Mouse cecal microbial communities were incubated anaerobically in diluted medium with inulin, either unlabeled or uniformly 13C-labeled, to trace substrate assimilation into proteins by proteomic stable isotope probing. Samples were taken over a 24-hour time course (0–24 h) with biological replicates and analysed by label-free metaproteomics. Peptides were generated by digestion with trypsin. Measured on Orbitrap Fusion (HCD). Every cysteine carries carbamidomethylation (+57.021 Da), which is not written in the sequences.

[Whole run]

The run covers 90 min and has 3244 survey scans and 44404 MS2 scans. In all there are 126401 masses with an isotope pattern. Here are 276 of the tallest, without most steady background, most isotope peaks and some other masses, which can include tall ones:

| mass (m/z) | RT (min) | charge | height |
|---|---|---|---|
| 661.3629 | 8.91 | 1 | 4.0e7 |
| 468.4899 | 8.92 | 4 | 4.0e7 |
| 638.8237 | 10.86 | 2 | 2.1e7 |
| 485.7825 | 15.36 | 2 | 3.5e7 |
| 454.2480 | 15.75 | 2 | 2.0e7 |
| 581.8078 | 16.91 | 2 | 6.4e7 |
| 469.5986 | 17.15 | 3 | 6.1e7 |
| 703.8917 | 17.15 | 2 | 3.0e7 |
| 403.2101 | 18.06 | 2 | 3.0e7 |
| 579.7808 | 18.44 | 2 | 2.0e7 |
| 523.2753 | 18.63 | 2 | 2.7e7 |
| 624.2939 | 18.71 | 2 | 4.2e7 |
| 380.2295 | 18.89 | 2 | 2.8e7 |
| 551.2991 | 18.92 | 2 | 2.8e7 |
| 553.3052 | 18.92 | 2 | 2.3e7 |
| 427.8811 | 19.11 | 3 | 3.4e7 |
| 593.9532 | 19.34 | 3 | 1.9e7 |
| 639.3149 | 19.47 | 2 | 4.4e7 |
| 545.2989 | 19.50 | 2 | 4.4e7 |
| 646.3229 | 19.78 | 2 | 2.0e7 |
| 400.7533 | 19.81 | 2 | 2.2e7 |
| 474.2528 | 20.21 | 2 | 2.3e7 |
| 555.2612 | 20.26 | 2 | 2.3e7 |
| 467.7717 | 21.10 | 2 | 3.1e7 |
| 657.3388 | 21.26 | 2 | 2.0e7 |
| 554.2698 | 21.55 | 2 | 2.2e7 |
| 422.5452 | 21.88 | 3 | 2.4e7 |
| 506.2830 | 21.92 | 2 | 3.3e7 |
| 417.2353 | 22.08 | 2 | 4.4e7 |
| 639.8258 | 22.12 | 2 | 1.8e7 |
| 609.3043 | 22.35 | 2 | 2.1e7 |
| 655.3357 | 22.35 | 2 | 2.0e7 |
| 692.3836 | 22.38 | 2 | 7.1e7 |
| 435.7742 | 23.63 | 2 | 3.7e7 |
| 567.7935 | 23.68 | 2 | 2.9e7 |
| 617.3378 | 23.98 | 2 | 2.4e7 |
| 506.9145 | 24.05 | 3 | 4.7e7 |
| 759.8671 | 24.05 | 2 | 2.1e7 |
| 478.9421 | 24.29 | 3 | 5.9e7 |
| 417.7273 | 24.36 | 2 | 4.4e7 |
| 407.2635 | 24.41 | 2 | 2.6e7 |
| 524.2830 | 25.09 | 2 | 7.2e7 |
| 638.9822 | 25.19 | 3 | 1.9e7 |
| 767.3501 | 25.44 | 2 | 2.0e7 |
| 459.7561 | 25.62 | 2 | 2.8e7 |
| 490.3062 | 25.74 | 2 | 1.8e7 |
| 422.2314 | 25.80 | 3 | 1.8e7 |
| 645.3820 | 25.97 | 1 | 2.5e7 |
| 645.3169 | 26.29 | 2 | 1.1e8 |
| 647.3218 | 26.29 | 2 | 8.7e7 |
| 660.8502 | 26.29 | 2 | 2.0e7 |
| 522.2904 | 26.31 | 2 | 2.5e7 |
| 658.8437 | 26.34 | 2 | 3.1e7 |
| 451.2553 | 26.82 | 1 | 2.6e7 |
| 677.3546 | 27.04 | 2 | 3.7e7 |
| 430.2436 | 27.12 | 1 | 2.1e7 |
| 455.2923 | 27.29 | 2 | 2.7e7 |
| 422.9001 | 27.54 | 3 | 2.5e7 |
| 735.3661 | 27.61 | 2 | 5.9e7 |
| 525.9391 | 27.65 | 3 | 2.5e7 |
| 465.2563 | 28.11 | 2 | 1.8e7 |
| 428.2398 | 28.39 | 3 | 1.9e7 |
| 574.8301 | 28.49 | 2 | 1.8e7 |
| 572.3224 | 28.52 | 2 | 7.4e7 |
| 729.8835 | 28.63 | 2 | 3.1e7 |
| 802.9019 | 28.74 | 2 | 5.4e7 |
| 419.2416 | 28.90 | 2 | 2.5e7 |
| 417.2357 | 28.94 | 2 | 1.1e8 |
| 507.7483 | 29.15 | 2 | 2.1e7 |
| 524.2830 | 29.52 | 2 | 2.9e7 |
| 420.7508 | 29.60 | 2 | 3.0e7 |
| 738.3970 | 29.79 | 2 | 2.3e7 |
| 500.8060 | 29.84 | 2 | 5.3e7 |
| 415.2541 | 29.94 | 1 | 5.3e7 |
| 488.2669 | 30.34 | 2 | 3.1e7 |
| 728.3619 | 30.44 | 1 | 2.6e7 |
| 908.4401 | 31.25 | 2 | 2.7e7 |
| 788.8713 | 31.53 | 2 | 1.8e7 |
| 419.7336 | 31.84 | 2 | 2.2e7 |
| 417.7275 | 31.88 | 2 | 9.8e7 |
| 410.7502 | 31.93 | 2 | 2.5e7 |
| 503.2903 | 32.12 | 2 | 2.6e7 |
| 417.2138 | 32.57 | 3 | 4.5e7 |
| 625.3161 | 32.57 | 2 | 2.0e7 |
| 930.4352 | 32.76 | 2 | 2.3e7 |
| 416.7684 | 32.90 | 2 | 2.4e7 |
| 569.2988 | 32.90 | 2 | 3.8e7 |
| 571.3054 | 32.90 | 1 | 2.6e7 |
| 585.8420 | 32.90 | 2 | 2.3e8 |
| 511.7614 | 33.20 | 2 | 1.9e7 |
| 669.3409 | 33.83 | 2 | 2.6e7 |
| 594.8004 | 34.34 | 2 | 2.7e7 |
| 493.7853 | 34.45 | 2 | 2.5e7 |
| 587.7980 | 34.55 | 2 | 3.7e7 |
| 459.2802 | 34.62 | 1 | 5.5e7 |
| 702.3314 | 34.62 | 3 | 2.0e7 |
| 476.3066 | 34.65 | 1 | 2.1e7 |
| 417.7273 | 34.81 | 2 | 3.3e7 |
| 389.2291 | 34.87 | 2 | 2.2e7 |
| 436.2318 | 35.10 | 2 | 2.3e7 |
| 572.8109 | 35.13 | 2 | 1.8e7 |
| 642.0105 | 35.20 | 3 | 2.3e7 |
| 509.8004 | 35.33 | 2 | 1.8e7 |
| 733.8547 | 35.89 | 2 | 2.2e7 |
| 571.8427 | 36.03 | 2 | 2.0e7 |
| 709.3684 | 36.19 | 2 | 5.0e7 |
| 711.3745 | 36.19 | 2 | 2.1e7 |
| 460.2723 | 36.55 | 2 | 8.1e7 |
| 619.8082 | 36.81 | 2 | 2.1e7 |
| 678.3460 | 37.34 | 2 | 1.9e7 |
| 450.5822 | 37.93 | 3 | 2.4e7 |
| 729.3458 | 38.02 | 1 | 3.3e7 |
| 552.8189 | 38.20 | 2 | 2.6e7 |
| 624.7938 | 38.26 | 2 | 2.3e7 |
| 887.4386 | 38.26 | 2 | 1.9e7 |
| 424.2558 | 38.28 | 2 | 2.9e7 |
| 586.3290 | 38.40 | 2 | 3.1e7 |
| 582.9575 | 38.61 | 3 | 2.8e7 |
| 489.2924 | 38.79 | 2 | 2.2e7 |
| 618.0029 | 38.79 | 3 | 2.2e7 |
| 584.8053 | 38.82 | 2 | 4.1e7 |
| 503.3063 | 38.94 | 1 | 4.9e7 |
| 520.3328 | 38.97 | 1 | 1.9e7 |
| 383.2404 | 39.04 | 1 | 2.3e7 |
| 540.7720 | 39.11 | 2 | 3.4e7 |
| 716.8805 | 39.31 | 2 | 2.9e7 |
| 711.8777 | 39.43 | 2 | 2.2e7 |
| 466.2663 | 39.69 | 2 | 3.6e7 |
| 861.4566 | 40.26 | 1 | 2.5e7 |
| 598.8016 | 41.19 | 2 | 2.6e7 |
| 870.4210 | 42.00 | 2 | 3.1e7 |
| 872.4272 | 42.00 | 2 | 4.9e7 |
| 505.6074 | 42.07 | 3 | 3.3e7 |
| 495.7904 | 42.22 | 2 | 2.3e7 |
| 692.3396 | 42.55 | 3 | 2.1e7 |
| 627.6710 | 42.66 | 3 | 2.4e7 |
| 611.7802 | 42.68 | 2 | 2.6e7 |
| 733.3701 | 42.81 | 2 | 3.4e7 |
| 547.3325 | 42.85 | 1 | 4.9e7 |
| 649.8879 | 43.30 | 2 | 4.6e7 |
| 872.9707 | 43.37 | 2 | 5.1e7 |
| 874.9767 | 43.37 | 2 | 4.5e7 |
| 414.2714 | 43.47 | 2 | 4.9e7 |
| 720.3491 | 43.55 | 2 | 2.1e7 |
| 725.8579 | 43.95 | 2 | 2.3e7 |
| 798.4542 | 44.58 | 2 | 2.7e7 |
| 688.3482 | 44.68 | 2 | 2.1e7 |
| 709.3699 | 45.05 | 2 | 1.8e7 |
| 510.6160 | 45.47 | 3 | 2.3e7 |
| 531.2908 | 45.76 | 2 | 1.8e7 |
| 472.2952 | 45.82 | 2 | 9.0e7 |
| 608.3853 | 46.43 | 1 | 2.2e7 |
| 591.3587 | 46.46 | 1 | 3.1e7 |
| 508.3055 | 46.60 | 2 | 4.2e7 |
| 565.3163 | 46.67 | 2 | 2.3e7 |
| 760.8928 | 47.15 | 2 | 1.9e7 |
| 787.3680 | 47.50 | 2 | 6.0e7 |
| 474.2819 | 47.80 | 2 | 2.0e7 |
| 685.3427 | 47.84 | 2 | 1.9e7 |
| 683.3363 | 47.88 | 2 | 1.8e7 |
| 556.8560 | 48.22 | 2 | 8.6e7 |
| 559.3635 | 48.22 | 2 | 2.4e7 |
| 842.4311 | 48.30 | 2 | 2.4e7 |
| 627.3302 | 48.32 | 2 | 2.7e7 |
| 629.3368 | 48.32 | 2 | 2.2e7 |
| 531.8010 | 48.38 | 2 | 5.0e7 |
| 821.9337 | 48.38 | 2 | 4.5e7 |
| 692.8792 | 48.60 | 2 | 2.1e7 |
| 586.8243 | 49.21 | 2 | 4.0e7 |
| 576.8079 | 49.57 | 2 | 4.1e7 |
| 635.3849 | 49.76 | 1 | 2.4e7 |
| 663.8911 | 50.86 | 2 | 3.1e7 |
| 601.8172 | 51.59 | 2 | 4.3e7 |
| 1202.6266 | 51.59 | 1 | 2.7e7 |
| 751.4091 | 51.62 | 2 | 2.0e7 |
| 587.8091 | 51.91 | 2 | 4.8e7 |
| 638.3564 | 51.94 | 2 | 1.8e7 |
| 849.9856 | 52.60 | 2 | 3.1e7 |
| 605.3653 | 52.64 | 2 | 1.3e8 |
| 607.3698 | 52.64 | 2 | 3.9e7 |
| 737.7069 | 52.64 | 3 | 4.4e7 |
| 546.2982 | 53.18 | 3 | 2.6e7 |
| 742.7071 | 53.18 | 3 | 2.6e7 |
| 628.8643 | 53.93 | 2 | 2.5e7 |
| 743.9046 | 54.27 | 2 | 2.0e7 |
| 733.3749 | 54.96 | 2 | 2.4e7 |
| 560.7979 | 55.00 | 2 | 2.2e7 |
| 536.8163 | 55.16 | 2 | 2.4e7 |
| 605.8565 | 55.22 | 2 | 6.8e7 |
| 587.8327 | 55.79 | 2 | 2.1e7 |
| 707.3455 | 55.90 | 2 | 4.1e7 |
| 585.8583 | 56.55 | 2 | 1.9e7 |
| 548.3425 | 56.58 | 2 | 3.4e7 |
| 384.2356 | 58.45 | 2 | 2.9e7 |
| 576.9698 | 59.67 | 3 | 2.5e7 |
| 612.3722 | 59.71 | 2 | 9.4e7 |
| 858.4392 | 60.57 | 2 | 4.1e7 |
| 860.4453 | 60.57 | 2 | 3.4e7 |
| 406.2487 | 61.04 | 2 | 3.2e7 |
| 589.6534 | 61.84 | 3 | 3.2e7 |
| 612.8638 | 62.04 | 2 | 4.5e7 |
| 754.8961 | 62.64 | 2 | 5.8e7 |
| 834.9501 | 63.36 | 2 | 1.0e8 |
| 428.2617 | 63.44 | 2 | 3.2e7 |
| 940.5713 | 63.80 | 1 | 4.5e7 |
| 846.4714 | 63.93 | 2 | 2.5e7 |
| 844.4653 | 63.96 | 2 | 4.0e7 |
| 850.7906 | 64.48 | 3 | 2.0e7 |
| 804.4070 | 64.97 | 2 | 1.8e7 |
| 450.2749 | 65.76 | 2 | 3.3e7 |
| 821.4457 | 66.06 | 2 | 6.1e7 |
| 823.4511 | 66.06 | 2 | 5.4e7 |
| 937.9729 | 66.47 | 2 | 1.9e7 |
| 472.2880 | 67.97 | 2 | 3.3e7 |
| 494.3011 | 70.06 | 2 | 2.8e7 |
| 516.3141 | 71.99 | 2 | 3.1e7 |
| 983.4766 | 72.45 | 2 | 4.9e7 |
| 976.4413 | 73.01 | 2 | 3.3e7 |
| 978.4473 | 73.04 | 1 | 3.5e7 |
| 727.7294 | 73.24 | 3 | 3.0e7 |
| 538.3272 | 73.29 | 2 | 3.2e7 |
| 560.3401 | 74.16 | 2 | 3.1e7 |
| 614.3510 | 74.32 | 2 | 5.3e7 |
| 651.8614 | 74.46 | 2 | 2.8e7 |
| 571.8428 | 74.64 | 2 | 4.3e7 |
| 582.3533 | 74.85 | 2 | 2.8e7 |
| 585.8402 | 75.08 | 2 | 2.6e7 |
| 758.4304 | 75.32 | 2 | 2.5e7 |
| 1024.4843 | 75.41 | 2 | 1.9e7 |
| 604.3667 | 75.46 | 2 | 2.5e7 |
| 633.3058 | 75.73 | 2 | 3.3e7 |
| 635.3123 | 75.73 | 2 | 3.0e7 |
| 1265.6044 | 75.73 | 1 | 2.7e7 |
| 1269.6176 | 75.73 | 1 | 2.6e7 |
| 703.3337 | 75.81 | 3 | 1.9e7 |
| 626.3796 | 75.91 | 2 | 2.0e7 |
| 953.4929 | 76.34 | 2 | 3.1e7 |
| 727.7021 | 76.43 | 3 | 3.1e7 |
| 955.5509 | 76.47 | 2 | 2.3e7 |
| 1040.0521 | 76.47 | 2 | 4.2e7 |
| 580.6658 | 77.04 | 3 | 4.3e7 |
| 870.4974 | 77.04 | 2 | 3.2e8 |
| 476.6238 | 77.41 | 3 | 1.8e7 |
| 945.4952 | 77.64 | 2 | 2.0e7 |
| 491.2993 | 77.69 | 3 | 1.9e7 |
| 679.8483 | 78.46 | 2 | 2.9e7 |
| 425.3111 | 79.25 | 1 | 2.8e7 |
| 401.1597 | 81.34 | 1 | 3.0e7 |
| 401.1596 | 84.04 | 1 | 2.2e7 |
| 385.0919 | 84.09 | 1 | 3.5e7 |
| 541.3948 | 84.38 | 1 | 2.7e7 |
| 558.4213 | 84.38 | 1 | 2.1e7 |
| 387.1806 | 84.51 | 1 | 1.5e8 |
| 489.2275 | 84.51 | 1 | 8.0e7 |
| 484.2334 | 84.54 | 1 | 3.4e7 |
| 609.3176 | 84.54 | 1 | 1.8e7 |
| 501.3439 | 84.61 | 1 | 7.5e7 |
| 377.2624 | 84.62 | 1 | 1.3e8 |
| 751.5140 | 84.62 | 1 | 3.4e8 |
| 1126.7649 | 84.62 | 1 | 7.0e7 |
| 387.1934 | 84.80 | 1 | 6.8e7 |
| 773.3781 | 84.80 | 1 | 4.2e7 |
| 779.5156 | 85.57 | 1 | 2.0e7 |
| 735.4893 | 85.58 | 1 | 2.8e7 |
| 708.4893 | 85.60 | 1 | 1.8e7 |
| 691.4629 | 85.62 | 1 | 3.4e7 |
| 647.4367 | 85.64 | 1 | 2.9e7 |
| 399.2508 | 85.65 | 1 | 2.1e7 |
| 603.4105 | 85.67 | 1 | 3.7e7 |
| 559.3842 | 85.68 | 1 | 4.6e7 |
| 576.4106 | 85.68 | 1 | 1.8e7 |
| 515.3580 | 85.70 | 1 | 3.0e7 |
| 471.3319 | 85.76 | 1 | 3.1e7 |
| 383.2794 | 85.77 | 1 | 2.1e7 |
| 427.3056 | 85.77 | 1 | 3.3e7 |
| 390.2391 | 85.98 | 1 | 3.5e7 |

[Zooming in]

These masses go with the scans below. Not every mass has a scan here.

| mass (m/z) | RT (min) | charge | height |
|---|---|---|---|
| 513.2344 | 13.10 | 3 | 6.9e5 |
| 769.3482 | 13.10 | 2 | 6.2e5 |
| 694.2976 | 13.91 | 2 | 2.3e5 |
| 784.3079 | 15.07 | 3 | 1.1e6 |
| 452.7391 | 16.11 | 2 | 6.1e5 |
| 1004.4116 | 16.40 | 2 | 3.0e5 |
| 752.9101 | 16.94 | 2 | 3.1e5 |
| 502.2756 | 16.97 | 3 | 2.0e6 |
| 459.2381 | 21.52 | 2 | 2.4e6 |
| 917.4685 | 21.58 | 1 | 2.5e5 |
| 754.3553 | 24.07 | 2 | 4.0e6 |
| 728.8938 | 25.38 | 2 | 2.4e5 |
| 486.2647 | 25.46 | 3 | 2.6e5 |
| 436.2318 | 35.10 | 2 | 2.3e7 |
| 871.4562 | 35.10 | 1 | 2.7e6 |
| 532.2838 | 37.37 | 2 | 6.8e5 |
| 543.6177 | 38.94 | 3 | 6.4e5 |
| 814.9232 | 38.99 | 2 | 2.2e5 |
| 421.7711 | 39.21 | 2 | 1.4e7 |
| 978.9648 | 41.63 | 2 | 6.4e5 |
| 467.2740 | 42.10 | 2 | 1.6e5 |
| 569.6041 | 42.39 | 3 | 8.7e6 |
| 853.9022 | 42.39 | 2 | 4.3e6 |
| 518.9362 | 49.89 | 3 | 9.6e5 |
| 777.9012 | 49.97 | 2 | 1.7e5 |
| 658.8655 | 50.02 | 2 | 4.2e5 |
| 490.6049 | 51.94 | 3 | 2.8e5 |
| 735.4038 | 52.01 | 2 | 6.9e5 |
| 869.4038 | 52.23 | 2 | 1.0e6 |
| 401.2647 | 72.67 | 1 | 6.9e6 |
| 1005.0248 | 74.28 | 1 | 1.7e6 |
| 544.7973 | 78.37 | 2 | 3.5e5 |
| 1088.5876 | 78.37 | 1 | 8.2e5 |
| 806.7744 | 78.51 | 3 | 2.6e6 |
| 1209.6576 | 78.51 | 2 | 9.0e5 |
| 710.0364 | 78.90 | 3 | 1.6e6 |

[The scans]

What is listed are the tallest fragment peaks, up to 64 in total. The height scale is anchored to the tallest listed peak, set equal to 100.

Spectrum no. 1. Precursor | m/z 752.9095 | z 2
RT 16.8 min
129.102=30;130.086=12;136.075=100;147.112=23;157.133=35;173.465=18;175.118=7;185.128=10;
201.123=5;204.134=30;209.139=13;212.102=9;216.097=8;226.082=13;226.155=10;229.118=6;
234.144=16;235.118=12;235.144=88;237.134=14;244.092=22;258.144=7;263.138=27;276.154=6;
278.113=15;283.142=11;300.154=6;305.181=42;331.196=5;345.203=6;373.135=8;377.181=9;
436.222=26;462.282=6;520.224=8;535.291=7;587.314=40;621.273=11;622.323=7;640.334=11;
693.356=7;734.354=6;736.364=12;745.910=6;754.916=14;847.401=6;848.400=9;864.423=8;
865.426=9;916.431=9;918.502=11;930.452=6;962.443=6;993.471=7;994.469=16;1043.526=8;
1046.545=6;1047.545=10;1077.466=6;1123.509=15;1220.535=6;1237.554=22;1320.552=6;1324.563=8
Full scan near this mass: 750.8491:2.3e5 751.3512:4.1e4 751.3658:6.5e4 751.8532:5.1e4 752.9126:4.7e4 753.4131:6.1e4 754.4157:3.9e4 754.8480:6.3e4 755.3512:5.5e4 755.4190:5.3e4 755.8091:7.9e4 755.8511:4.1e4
Candidate: KPHVLDIDPNAASK - high
Peaks accounted for:
129.102,y1-H2O
130.086,y1-NH3
147.112,y1
226.155,b2
234.144,y2
305.181,y3
345.203,b3-H2O
462.282,b4
587.314,y6
640.334,y12^2
918.502,b8
930.452,y9
1043.526,y10

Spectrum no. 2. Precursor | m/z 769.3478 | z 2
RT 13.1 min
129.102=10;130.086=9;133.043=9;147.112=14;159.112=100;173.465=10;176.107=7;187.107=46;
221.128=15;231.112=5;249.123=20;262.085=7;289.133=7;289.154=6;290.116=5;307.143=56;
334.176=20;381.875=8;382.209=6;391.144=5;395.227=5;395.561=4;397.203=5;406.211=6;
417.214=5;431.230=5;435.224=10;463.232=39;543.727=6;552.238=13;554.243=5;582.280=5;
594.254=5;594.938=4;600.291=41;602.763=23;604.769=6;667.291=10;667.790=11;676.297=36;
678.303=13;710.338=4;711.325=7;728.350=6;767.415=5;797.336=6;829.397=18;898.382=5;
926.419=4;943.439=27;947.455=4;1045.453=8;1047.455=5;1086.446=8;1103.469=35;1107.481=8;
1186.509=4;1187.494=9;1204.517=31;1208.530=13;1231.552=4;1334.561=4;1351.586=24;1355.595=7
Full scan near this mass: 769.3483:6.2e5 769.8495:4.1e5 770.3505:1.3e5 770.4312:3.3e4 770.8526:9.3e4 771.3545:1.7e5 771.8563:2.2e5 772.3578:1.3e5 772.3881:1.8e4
Candidate: SVFTCNTQHGVCK - high
Peaks accounted for:
129.102,y1-H2O
130.086,y1-NH3
133.043,imm C(cam)
147.112,y1
159.112,a2
187.107,b2
221.128,internal-FT-CO
231.112,internal-FT-H2O
249.123,internal-FT
262.085,internal-TC
289.133,y2-H2O
290.116,y2-NH3
307.143,y2
334.176,b3
406.211,y3
417.214,b4-H2O
435.224,b4
463.232,y4
543.727,y9-NH3^2
552.238,y9^2
594.254,y10-NH3^2
600.291,y5
602.763,y10^2
667.291,y11-H2O^2
667.790,y11-NH3^2
676.297,y11^2
711.325,y6-NH3
728.350,y6
829.397,y7
926.419,y8-NH3
943.439,y8
1086.446,y9-NH3
1103.469,y9
1186.509,y10-H2O
1187.494,y10-NH3
1204.517,y10
1231.552,b11
1334.561,y11-NH3
1351.586,y11

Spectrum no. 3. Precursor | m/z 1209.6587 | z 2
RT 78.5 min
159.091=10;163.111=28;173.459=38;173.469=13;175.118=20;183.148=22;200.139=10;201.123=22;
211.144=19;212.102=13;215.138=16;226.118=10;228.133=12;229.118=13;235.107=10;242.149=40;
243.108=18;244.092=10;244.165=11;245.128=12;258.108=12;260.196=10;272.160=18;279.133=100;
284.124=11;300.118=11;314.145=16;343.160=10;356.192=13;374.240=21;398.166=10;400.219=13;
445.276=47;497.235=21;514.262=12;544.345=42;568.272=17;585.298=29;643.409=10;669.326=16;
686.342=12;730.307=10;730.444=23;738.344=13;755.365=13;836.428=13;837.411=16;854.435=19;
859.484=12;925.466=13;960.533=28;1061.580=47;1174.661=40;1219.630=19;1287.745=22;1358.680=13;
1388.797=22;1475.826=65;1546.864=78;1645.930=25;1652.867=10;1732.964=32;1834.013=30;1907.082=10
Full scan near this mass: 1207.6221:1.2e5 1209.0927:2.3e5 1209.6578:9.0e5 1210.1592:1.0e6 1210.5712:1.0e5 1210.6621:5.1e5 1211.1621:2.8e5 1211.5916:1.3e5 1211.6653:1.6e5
Candidate: SALQNATSVASTLLTTESVVANIK - high
Peaks accounted for:
200.139,internal-NI-CO
215.138,internal-TL
228.133,internal-NI
242.149,internal-LQ
243.108,internal-QN
244.165,a3
260.196,y2
272.160,b3
314.145,internal-QNA
356.192,internal-LQN
374.240,y3
400.219,b4
445.276,y4
497.235,b5-NH3
514.262,b5
544.345,y5
568.272,b6-NH3
585.298,b6
643.409,y6
686.342,b7
730.444,y7
755.365,b8-H2O
854.435,b9-H2O
859.484,y8
925.466,b10-H2O
960.533,y9
1061.580,y10
1174.661,y11
1287.745,y12
1388.797,y13
1475.826,y14
1546.864,y15
1645.930,y16
1732.964,y17
1834.013,y18

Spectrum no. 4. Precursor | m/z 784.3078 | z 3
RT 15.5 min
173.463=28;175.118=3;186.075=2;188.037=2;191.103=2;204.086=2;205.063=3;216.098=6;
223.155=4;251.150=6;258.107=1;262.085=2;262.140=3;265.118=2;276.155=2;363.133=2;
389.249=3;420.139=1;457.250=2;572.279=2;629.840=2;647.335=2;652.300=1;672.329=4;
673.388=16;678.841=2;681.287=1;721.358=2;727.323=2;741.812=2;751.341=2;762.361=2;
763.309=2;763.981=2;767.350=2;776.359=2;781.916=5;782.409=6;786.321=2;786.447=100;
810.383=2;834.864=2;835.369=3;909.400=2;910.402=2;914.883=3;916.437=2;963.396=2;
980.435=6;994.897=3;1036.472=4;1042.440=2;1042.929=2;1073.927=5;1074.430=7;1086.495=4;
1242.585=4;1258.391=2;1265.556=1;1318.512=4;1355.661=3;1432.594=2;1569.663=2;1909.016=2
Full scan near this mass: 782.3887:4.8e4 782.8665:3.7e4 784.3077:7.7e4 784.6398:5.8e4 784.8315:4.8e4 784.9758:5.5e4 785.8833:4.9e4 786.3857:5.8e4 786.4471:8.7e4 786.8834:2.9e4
Candidate: GM(ox)GTCCVSGCGDIAM(ox)DEENKK - fairly high
Peaks accounted for:
205.063,b2
262.085,b3
363.133,b4
389.249,y3
647.335,y5
741.812,y13^2
762.361,y6
834.864,y15^2
835.369,y15^2 iso1
909.400,y7
910.402,y7 iso1
914.883,y16^2
916.437,y8-CH4SO
963.396,y8-NH3
980.435,y8
994.897,y17^2
1073.927,y19^2
1074.430,y19^2 iso1
1258.391,b12
1265.556,y11
1569.663,y14

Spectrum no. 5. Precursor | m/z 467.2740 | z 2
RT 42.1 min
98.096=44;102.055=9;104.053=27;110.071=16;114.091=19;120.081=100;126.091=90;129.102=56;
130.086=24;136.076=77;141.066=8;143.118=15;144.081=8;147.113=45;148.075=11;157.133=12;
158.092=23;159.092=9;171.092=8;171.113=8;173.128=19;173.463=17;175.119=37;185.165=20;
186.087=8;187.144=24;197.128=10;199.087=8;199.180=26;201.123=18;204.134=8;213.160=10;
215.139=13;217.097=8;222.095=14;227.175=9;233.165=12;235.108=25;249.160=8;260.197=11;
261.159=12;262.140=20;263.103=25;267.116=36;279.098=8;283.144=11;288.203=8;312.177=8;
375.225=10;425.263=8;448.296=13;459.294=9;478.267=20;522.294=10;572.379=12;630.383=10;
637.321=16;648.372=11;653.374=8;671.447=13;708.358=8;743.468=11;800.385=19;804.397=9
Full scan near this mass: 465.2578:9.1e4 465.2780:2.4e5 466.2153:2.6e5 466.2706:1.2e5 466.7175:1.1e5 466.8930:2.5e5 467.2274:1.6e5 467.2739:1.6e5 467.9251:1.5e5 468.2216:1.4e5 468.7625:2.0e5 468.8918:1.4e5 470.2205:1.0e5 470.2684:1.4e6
Candidate: FDVLVNVK - medium
Peaks accounted for:
120.081,imm F
129.102,y1-H2O
130.086,y1-NH3
147.113,y1
235.108,a2
263.103,b2
459.294,y4
572.379,y5
671.447,y6

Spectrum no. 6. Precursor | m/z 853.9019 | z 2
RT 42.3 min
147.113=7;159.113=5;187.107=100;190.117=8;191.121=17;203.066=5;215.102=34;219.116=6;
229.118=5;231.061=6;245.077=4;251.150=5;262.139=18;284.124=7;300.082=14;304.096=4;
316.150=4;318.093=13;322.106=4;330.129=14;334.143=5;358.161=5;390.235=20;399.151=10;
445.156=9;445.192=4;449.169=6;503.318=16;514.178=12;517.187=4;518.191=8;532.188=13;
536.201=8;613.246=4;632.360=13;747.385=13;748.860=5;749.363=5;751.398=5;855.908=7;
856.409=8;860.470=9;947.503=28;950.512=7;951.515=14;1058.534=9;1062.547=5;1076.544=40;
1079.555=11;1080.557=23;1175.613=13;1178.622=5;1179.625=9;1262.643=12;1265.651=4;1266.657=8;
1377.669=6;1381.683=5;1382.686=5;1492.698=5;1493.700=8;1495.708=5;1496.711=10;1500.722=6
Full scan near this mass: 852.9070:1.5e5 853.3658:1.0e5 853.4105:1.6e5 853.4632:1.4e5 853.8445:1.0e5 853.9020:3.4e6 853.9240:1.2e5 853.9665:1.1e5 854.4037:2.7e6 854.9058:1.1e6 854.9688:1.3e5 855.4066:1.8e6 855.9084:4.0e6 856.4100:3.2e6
Candidate: DVDDSVESLDELKDK - high
Peaks accounted for:
147.113,y1
187.107,a2
203.066,internal-DS
215.102,b2
229.118,internal-VE
231.061,internal-DD
245.077,internal-DE
262.139,y2
300.082,internal-DDS-H2O
316.150,internal-SVE
318.093,internal-DDS
330.129,b3
358.161,internal-LDE
390.235,y3
445.156,b4
445.192,internal-ESLD
503.318,y4
514.178,b5-H2O
532.188,b5
613.246,b6-H2O
632.360,y5
747.385,y6
860.470,y7
947.503,y8
1058.534,y9-H2O
1076.544,y9
1175.613,y10
1262.643,y11
1377.669,y12
1492.698,y13
1493.700,y13 iso1

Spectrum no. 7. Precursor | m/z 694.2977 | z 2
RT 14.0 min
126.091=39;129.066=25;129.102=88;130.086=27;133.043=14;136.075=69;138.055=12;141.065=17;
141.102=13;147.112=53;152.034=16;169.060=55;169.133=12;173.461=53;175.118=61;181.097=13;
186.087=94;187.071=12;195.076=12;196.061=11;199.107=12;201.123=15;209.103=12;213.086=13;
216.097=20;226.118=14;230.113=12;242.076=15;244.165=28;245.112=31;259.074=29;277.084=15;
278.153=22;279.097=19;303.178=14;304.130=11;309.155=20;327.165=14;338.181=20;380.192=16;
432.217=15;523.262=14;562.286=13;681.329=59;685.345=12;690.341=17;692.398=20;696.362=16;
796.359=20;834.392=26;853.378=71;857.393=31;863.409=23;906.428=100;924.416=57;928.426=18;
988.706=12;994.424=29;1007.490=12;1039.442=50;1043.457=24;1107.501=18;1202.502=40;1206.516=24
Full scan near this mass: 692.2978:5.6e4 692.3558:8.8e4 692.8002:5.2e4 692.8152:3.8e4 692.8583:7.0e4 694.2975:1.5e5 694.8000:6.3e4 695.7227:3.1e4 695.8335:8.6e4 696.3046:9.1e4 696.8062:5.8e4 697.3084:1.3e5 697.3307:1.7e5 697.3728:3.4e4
Candidate: GQYDAGDGTNAYR - high
Peaks accounted for:
136.075,imm Y
169.060,b2-NH3
175.118,y1
186.087,b2
338.181,y2
523.262,y4
681.329,y6
796.359,y7
853.378,y8
924.416,y9
1039.442,y10
1202.502,y11

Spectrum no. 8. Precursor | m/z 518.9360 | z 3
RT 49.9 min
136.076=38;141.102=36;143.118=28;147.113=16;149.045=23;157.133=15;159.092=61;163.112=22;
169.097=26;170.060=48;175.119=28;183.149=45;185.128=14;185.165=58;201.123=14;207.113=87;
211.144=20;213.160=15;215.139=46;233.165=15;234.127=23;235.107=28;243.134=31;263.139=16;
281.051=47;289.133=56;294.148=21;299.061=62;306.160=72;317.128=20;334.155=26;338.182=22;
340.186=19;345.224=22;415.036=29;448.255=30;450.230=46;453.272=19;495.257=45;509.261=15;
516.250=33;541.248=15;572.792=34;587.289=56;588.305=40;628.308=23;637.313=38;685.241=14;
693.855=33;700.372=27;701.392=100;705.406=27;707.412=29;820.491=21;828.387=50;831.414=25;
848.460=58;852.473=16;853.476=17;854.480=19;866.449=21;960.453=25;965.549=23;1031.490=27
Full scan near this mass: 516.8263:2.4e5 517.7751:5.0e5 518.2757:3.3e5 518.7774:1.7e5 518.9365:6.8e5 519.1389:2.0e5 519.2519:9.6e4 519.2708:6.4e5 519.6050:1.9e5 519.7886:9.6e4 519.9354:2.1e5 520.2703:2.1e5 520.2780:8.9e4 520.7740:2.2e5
Candidate: APLQ(deam)LAEMLHSTSR - high
Peaks accounted for:
141.102,a2
169.097,b2
175.119,y1
294.148,y5^2
338.182,internal-LHS
340.186,internal-PLQ(deam)
450.230,y4
453.272,internal-PLQ(deam)L
495.257,y13^3
516.250,y9^2
572.792,y10^2
587.289,y5
628.308,y11-H2O^2
637.313,y11^2
693.855,y12^2
700.372,y6
831.414,y7
960.453,y8
1031.490,y9

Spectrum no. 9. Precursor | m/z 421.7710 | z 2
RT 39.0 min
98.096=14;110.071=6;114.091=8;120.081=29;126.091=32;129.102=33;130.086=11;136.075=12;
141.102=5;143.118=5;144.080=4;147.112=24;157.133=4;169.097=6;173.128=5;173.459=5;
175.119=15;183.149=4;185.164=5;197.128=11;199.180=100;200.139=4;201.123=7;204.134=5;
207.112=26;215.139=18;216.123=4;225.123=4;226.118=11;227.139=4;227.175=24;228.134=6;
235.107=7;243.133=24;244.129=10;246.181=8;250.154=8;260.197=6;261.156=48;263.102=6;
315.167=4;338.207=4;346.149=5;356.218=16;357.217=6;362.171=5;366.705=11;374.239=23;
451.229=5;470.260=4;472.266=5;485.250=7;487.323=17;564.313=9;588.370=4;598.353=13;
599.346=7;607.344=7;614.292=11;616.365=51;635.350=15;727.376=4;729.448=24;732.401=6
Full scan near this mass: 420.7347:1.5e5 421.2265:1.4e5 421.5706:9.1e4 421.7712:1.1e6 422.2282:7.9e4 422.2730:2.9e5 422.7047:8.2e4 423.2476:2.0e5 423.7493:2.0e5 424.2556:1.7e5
Candidate: LIEILNK - medium
Peaks accounted for:
129.102,y1-H2O
130.086,y1-NH3
147.112,y1
199.180,a2
200.139,internal-LN-CO
215.139,internal-IE-CO
225.123,internal-IE-H2O
227.175,b2
228.134,internal-LN
243.133,internal-IE
244.129,y2-NH3
261.156,y2
338.207,b3-H2O
356.218,b3
357.217,y3-NH3
374.239,y3
470.260,internal-EILN
487.323,y4
598.353,y5-H2O
616.365,y5
729.448,y6

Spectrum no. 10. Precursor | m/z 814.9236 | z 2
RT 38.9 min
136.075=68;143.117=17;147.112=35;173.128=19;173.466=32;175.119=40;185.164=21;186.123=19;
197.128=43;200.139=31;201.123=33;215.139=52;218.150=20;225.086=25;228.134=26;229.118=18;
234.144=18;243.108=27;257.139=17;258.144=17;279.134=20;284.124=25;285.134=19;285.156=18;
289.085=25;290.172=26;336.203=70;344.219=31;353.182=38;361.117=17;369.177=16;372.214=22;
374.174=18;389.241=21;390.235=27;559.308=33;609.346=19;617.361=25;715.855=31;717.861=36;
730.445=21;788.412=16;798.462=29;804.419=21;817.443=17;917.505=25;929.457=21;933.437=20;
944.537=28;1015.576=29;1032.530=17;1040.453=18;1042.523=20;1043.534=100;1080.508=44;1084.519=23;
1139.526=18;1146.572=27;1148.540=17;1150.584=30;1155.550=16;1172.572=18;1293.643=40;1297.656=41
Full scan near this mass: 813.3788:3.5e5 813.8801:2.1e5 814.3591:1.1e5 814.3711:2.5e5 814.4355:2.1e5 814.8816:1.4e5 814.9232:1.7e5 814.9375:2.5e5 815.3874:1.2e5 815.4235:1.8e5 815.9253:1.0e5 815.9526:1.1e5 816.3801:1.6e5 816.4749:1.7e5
Candidate: VVHFNDLTIETANR - high
Peaks accounted for:
175.119,y1
336.203,b3
715.855,y12^2
804.419,y7
917.505,y8
1032.530,y9
1146.572,y10
1150.584,b10-H2O
1293.643,y11

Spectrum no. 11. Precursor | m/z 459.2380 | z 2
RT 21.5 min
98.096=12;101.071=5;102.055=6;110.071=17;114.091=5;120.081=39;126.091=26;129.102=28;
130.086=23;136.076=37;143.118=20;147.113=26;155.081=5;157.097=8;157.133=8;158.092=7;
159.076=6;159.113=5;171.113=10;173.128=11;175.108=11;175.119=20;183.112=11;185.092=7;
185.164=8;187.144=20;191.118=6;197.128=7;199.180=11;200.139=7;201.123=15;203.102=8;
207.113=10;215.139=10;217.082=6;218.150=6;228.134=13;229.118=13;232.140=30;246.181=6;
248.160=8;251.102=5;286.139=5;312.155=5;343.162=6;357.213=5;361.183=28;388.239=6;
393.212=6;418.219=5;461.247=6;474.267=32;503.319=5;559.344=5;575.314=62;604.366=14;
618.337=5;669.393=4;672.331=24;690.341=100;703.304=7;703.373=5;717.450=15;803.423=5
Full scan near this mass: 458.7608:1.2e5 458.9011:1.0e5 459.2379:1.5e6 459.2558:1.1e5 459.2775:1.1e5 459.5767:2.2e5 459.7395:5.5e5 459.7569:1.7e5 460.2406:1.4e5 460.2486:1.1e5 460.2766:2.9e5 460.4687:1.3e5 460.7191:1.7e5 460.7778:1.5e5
Candidate: GGLDTLEGR - high
Peaks accounted for:
102.055,imm E
158.092,y1-NH3
175.119,y1
200.139,a3
228.134,b3
232.140,y2
286.139,internal-GLD
343.162,b4
361.183,y3
393.212,y7-H2O^2
474.267,y4
575.314,y5
672.331,y6-H2O
690.341,y6
803.423,y7

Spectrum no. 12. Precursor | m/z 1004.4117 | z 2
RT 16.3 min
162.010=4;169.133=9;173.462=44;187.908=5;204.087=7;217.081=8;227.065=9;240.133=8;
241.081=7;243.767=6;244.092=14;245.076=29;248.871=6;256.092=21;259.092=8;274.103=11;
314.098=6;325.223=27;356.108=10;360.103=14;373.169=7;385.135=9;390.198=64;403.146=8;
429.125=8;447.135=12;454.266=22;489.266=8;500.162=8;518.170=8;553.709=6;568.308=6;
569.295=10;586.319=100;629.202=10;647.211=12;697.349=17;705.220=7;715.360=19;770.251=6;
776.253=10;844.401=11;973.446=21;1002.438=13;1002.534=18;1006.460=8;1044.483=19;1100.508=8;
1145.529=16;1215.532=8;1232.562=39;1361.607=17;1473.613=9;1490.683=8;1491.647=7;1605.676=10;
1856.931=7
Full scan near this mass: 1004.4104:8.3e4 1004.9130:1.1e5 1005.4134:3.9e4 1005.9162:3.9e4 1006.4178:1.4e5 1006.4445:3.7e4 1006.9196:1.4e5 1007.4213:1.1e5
Candidate: ASDEDEESTAEEEPVKEN - high
Peaks accounted for:
217.081,internal-ES
241.081,internal-EE-H2O
244.092,y2-H2O
245.076,y2-NH3
256.092,b3-H2O
259.092,internal-EE
274.103,b3
325.223,internal-PVK
360.103,internal-DED
373.169,y3-NH3
385.135,b4-H2O
390.198,y3
403.146,b4
447.135,internal-SDED
454.266,internal-EPVK
489.266,y4
500.162,b5-H2O
518.170,b5
568.308,y5-H2O
569.295,y5-NH3
586.319,y5
629.202,b6-H2O
647.211,b6
697.349,y6-H2O
715.360,y6
776.253,b7
844.401,y7
973.446,y8
1044.483,y9
1145.529,y10
1215.532,y11-NH3
1232.562,y11
1361.607,y12
1473.613,y13-NH3
1605.676,y14

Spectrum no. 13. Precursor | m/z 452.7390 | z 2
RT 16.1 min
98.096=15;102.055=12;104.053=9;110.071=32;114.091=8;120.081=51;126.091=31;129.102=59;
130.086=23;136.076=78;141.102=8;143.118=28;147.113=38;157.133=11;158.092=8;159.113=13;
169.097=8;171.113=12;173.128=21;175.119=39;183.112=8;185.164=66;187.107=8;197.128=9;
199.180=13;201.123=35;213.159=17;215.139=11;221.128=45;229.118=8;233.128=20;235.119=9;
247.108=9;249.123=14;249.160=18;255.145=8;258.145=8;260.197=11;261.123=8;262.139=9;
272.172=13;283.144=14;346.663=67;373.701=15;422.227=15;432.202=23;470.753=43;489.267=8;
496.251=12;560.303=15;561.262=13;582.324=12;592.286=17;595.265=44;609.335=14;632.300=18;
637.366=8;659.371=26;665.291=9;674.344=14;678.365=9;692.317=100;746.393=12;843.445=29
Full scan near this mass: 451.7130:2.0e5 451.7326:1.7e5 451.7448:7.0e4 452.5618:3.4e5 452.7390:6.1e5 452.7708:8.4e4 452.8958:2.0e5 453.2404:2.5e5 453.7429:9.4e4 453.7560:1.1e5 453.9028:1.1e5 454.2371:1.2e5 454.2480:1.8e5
Candidate: IVPYCPR - fairly high
Peaks accounted for:
136.076,imm Y
158.092,y1-NH3
175.119,y1
185.164,a2
213.159,b2
255.145,y2-NH3
272.172,y2
346.663,y5^2
432.202,y3
595.265,y4
692.317,y5

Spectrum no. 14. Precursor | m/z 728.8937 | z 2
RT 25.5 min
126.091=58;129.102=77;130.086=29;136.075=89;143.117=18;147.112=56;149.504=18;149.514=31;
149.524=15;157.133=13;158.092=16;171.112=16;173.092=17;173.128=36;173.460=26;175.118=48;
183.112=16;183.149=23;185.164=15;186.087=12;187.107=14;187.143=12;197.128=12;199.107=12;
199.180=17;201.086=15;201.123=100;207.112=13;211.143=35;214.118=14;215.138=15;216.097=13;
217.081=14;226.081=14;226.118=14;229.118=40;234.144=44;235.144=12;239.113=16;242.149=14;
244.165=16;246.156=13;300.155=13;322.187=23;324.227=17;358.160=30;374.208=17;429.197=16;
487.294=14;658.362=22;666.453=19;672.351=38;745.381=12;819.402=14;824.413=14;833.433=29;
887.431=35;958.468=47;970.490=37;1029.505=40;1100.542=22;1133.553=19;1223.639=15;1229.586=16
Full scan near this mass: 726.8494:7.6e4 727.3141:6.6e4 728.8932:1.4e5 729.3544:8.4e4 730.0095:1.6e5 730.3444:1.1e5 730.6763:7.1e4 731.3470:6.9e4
Candidate: LPLYHGVQSVESK - high
Peaks accounted for:
129.102,y1-H2O
130.086,y1-NH3
136.075,imm Y
147.112,y1
183.149,a2
211.143,b2
234.144,y2
324.227,b3
374.208,internal-PLY
487.294,b4
672.351,y12^2
833.433,y8
970.490,y9
1133.553,y10
1223.639,b11

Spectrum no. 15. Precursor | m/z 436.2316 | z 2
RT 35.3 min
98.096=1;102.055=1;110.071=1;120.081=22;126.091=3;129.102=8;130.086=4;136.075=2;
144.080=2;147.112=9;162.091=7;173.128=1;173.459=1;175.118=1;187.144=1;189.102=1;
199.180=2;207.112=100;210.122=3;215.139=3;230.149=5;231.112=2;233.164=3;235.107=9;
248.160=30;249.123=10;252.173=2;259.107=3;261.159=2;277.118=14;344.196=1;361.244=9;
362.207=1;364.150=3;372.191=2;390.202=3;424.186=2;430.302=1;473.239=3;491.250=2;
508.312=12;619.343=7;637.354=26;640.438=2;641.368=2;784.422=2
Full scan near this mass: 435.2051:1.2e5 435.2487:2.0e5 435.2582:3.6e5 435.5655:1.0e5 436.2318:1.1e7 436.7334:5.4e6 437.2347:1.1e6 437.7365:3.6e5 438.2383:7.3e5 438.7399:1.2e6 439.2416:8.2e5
Candidate: SFEFITK - high
Peaks accounted for:
102.055,imm E
120.081,imm F
129.102,y1-H2O
130.086,y1-NH3
147.112,y1
187.144,internal-IT-CO
207.112,a2
215.139,internal-IT
230.149,y2-H2O
233.164,internal-FI-CO
235.107,b2
248.160,y2
249.123,internal-FE-CO
259.107,internal-FE-H2O
261.159,internal-FI
277.118,internal-FE
344.196,internal-FIT-H2O
361.244,y3
362.207,internal-FIT
364.150,b3
372.191,internal-EFI-H2O
390.202,internal-EFI
424.186,internal-FEF
491.250,internal-EFIT
508.312,y4
619.343,y5-H2O
637.354,y5
784.422,y6

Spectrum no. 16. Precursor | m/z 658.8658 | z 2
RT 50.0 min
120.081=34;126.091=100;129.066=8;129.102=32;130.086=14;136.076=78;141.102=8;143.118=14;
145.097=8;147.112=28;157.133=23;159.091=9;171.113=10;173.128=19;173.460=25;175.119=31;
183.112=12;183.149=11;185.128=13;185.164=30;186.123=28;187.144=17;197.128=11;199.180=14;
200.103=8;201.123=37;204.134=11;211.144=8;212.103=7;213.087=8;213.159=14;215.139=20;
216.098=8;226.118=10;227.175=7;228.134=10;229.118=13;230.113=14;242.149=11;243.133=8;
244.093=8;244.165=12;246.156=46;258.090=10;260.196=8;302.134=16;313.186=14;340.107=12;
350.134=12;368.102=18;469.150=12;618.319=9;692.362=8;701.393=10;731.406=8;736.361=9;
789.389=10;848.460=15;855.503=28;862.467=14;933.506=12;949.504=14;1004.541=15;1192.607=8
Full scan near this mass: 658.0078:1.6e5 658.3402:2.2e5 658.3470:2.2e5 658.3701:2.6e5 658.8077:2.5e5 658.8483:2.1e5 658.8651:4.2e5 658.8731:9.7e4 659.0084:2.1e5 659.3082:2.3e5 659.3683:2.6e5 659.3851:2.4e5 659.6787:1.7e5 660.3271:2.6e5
Candidate: ALQAAGLDVSMIK - fairly high
Peaks accounted for:
129.102,y1-H2O
130.086,y1-NH3
147.112,y1
157.133,a2
185.128,b2
260.196,y2
313.186,b3
692.362,y6
862.467,y8
933.506,y9
1004.541,y10

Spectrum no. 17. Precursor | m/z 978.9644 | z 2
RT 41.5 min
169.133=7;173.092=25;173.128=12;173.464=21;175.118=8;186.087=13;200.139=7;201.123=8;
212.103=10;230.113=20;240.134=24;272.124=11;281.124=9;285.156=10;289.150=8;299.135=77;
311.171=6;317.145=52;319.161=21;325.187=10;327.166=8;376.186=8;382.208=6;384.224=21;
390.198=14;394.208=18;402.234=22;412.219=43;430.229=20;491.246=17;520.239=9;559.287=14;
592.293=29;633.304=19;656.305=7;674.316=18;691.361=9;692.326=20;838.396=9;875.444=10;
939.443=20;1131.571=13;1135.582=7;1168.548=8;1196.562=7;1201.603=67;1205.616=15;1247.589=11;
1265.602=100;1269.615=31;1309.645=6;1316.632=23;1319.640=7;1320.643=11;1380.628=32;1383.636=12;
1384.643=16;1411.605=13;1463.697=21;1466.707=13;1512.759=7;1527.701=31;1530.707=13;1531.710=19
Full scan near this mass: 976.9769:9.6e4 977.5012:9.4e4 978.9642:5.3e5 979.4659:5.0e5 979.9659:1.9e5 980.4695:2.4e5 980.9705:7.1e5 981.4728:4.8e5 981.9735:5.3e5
Candidate: TAGSIFDPTQTM(ox)VTTAGDK - high
Peaks accounted for:
173.092,b2
173.128,internal-SI-CO
201.123,internal-SI
212.103,b3-H2O
230.113,b3
289.150,a4
299.135,b4-H2O
317.145,b4
319.161,y3
327.166,internal-PTQ
376.186,internal-IFD
390.198,y4
402.234,a5
412.219,b5-H2O
430.229,b5
491.246,y5
559.287,b6-H2O
592.293,y6
633.304,y12^2
674.316,b7-H2O
691.361,y7
692.326,b7
838.396,y8
875.444,y9-CH4SO
939.443,y9
1168.548,y11
1201.603,y12-CH4SO
1247.589,y12-H2O
1265.602,y12
1316.632,y13-CH4SO
1380.628,y13
1463.697,y14-CH4SO
1527.701,y14

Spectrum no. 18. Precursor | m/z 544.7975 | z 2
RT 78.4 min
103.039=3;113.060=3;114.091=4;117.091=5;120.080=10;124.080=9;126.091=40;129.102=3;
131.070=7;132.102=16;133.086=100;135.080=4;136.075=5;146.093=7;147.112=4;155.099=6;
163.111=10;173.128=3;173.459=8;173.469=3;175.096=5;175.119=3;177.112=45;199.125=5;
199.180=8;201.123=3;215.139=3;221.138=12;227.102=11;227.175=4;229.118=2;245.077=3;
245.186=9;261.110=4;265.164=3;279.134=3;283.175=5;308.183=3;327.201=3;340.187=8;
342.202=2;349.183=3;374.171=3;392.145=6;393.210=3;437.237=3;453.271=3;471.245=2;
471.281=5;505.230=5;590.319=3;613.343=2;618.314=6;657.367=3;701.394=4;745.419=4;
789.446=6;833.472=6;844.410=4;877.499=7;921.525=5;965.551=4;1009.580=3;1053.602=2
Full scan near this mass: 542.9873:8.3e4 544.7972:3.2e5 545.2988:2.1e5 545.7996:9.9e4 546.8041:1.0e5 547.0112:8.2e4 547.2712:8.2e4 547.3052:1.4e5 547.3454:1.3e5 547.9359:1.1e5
Candidate: LLDEFPELI - fairly high
Peaks accounted for:
114.091,y1-H2O
120.080,imm F
132.102,y1
199.180,a2
227.175,b2
245.186,y2
342.202,b3
453.271,y4-H2O
471.245,b4
471.281,y4
590.319,a5
618.314,b5
844.410,b7

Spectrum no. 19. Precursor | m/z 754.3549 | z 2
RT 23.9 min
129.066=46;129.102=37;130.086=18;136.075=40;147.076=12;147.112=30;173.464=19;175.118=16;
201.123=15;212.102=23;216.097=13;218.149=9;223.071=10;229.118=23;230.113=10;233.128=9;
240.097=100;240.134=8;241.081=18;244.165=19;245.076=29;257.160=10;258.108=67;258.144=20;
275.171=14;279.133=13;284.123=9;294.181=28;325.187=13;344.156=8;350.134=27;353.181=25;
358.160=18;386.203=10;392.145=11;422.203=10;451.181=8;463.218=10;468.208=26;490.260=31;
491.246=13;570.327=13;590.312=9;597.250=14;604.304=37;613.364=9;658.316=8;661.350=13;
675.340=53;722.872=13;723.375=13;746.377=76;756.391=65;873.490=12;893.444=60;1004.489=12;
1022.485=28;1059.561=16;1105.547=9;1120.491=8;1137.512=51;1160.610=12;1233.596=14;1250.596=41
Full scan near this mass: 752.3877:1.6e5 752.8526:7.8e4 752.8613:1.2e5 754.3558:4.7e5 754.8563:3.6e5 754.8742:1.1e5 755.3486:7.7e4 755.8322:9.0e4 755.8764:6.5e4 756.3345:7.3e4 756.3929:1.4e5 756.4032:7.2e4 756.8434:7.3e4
Candidate: EQLDEFAANSQQK - high
Peaks accounted for:
129.102,y1-H2O
130.086,y1-NH3
147.112,y1
201.123,internal-LD-CO
216.097,internal-SQ
229.118,internal-LD
230.113,a2
240.097,b2-H2O
241.081,b2-NH3
245.076,internal-DE
257.160,y2-H2O
258.108,b2
258.144,y2-NH3
275.171,y2
344.156,internal-SQQ
353.181,b3-H2O
358.160,internal-LDE
386.203,y3-NH3
392.145,internal-DEF
468.208,b4-H2O
490.260,y4
597.250,b5-H2O
604.304,y5
658.316,y6-NH3
675.340,y6
746.377,y7
893.444,y8
1022.485,y9
1120.491,y10-NH3
1137.512,y10
1250.596,y11

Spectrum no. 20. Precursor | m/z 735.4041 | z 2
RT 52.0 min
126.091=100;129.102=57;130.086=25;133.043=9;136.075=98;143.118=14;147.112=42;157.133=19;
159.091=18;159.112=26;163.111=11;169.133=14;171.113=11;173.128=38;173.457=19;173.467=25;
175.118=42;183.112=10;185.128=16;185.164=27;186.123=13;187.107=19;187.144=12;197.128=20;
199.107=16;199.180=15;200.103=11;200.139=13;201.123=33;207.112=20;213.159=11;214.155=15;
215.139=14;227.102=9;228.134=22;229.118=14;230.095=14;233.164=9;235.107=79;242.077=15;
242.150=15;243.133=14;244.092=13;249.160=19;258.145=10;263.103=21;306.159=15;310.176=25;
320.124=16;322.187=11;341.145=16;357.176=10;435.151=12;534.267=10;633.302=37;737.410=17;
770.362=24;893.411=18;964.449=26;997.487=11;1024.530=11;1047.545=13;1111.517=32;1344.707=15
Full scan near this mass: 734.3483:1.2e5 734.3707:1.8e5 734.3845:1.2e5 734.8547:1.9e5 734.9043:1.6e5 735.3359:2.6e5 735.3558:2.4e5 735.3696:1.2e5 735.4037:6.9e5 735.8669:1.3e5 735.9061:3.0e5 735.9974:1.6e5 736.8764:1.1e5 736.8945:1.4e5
Candidate: KGFLSDSIAQIYK - fairly high
Peaks accounted for:
129.102,y1-H2O
130.086,y1-NH3
136.075,imm Y
147.112,y1
186.123,b2
310.176,y2
1024.530,y9
1047.545,b10

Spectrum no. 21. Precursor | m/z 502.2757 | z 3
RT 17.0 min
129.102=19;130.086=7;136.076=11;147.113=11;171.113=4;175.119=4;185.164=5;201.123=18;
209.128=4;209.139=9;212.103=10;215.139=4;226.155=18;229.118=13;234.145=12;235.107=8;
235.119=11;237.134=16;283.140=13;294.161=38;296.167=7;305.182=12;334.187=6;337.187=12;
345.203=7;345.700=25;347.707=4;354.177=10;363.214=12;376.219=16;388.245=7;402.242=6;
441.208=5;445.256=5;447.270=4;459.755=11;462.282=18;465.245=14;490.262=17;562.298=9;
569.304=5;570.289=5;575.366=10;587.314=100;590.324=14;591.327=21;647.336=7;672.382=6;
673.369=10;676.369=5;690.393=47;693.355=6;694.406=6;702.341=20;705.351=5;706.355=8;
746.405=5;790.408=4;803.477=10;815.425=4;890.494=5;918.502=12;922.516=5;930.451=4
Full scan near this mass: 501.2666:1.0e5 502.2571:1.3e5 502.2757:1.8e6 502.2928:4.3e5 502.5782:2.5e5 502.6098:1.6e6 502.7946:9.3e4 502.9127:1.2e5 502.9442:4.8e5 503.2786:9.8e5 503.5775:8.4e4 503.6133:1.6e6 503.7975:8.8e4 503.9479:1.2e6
Same neutral mass as scan 1, at another charge and at about the same time. The peaks in common include that scan's b2, b4, b8, y1, y2, y3, y6 and y9.
Candidate: KPHVLDIDPNAASK - high
Peaks accounted for:
129.102,y1-H2O
130.086,y1-NH3
147.113,y1
201.123,internal-LD-CO
209.128,b2-NH3
209.139,internal-HV-CO
212.103,internal-PN
226.155,b2
229.118,internal-LD
234.145,y2
235.119,internal-PH
237.134,internal-HV
283.140,internal-PNA
294.161,y6^2
305.182,y3
334.187,internal-PHV
337.187,b6-NH3^2
345.203,b3-H2O
345.700,b6^2
354.177,internal-PNAA
363.214,b3
376.219,y4
402.242,b7^2
441.208,internal-PNAAS
445.256,b4-NH3
447.270,internal-PHVL
459.755,b8^2
462.282,b4
465.245,internal-HVLD
490.262,y5
562.298,internal-PHVLD
569.304,y6-H2O
570.289,y6-NH3
575.366,b5
587.314,y6
672.382,b6-H2O
673.369,b6-NH3
690.393,b6
702.341,y7
803.477,b7
815.425,y8
918.502,b8
930.451,y9

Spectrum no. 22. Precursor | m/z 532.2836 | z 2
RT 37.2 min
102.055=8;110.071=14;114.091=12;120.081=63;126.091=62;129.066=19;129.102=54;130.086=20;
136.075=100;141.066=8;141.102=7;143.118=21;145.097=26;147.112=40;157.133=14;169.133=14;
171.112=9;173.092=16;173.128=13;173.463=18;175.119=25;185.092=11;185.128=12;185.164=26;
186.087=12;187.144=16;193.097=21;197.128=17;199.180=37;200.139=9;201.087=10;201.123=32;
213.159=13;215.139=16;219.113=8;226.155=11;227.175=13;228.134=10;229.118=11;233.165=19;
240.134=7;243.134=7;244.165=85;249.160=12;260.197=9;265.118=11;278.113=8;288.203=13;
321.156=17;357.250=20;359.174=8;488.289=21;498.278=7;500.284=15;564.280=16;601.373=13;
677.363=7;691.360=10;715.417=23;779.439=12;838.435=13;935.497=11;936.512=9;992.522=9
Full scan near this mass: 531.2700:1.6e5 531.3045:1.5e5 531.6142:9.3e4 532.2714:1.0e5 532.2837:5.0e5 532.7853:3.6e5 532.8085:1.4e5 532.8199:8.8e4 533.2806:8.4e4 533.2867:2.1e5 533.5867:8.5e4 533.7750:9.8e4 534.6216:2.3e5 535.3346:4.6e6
Candidate: AGGYNIMLPK - high
Peaks accounted for:
129.066,b2
129.102,y1-H2O
130.086,y1-NH3
136.075,imm Y
147.112,y1
186.087,b3
226.155,y2-H2O
244.165,y2
278.113,internal-GGY
357.250,y3
359.174,internal-NIM
488.289,y4
601.373,y5
715.417,y6
935.497,y8
992.522,y9

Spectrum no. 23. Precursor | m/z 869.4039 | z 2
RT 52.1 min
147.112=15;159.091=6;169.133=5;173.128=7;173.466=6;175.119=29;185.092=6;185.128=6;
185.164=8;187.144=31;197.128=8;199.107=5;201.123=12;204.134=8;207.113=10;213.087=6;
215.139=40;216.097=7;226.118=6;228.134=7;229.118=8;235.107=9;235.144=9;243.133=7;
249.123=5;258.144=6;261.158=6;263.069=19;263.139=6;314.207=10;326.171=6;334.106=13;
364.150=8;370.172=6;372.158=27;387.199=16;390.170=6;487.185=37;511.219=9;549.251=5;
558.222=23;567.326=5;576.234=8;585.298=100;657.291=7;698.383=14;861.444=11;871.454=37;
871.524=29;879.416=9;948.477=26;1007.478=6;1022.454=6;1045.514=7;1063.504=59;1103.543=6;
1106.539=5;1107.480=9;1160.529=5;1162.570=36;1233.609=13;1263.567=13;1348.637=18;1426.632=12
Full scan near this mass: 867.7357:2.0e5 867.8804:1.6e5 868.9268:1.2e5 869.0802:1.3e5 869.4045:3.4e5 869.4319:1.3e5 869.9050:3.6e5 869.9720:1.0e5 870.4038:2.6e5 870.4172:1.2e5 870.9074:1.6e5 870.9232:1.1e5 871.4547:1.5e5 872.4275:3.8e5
Candidate: ELM(ox)DAVDSYIPTPDR - high
Peaks accounted for:
175.119,y1
185.092,internal-PD-CO
199.107,internal-PT
213.087,internal-PD
215.139,a2
243.133,b2
263.069,internal-M(ox)D
326.171,b3-CH4SO
334.106,internal-M(ox)DA
370.172,y3-NH3
372.158,b3-H2O
387.199,y3
390.170,b3
487.185,b4-H2O
558.222,b5-H2O
576.234,b5
585.298,y5
657.291,b6-H2O
698.383,y6
861.444,y7
948.477,y8
1063.504,y9
1162.570,y10
1233.609,y11
1348.637,y12

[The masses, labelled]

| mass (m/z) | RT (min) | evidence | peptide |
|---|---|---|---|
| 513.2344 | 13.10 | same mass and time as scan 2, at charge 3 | SVFTCNTQHGVCK |
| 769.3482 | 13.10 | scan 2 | SVFTCNTQHGVCK |
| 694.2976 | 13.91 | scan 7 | GQYDAGDGTNAYR |
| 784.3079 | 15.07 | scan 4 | GM(ox)GTCCVSGCGDIAM(ox)DEENKK |
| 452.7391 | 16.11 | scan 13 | IVPYCPR |
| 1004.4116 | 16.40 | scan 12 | ASDEDEESTAEEEPVKEN |
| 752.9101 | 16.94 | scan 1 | KPHVLDIDPNAASK |
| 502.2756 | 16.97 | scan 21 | KPHVLDIDPNAASK |
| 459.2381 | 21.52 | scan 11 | GGLDTLEGR |
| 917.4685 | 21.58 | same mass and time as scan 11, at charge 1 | GGLDTLEGR |
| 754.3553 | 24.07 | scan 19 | EQLDEFAANSQQK |
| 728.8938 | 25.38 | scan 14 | LPLYHGVQSVESK |
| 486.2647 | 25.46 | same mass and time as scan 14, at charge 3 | LPLYHGVQSVESK |
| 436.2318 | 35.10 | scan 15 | SFEFITK |
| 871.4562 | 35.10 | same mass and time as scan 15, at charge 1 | SFEFITK |
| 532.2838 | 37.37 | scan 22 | AGGYNIMLPK |
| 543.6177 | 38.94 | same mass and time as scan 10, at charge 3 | VVHFNDLTIETANR |
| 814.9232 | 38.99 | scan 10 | VVHFNDLTIETANR |
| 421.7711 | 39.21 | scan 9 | LIEILNK (uncertain) |
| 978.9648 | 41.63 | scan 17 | TAGSIFDPTQTM(ox)VTTAGDK |
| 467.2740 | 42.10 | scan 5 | FDVLVNVK (uncertain) |
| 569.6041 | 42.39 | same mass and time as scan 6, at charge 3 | DVDDSVESLDELKDK |
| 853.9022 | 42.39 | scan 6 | DVDDSVESLDELKDK |
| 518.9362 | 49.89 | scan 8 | APLQ(deam)LAEMLHSTSR |
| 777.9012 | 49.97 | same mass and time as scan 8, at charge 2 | APLQ(deam)LAEMLHSTSR |
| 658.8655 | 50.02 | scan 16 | ALQAAGLDVSMIK |
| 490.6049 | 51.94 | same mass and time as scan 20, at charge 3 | KGFLSDSIAQIYK |
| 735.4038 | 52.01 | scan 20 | KGFLSDSIAQIYK |
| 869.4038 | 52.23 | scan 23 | ELM(ox)DAVDSYIPTPDR |
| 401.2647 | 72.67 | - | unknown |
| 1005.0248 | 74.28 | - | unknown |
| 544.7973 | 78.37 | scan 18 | LLDEFPELI |
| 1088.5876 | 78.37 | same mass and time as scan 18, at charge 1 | LLDEFPELI |
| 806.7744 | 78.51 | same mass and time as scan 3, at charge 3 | SALQNATSVASTLLTTESVVANIK |
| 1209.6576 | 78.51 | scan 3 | SALQNATSVASTLLTTESVVANIK |
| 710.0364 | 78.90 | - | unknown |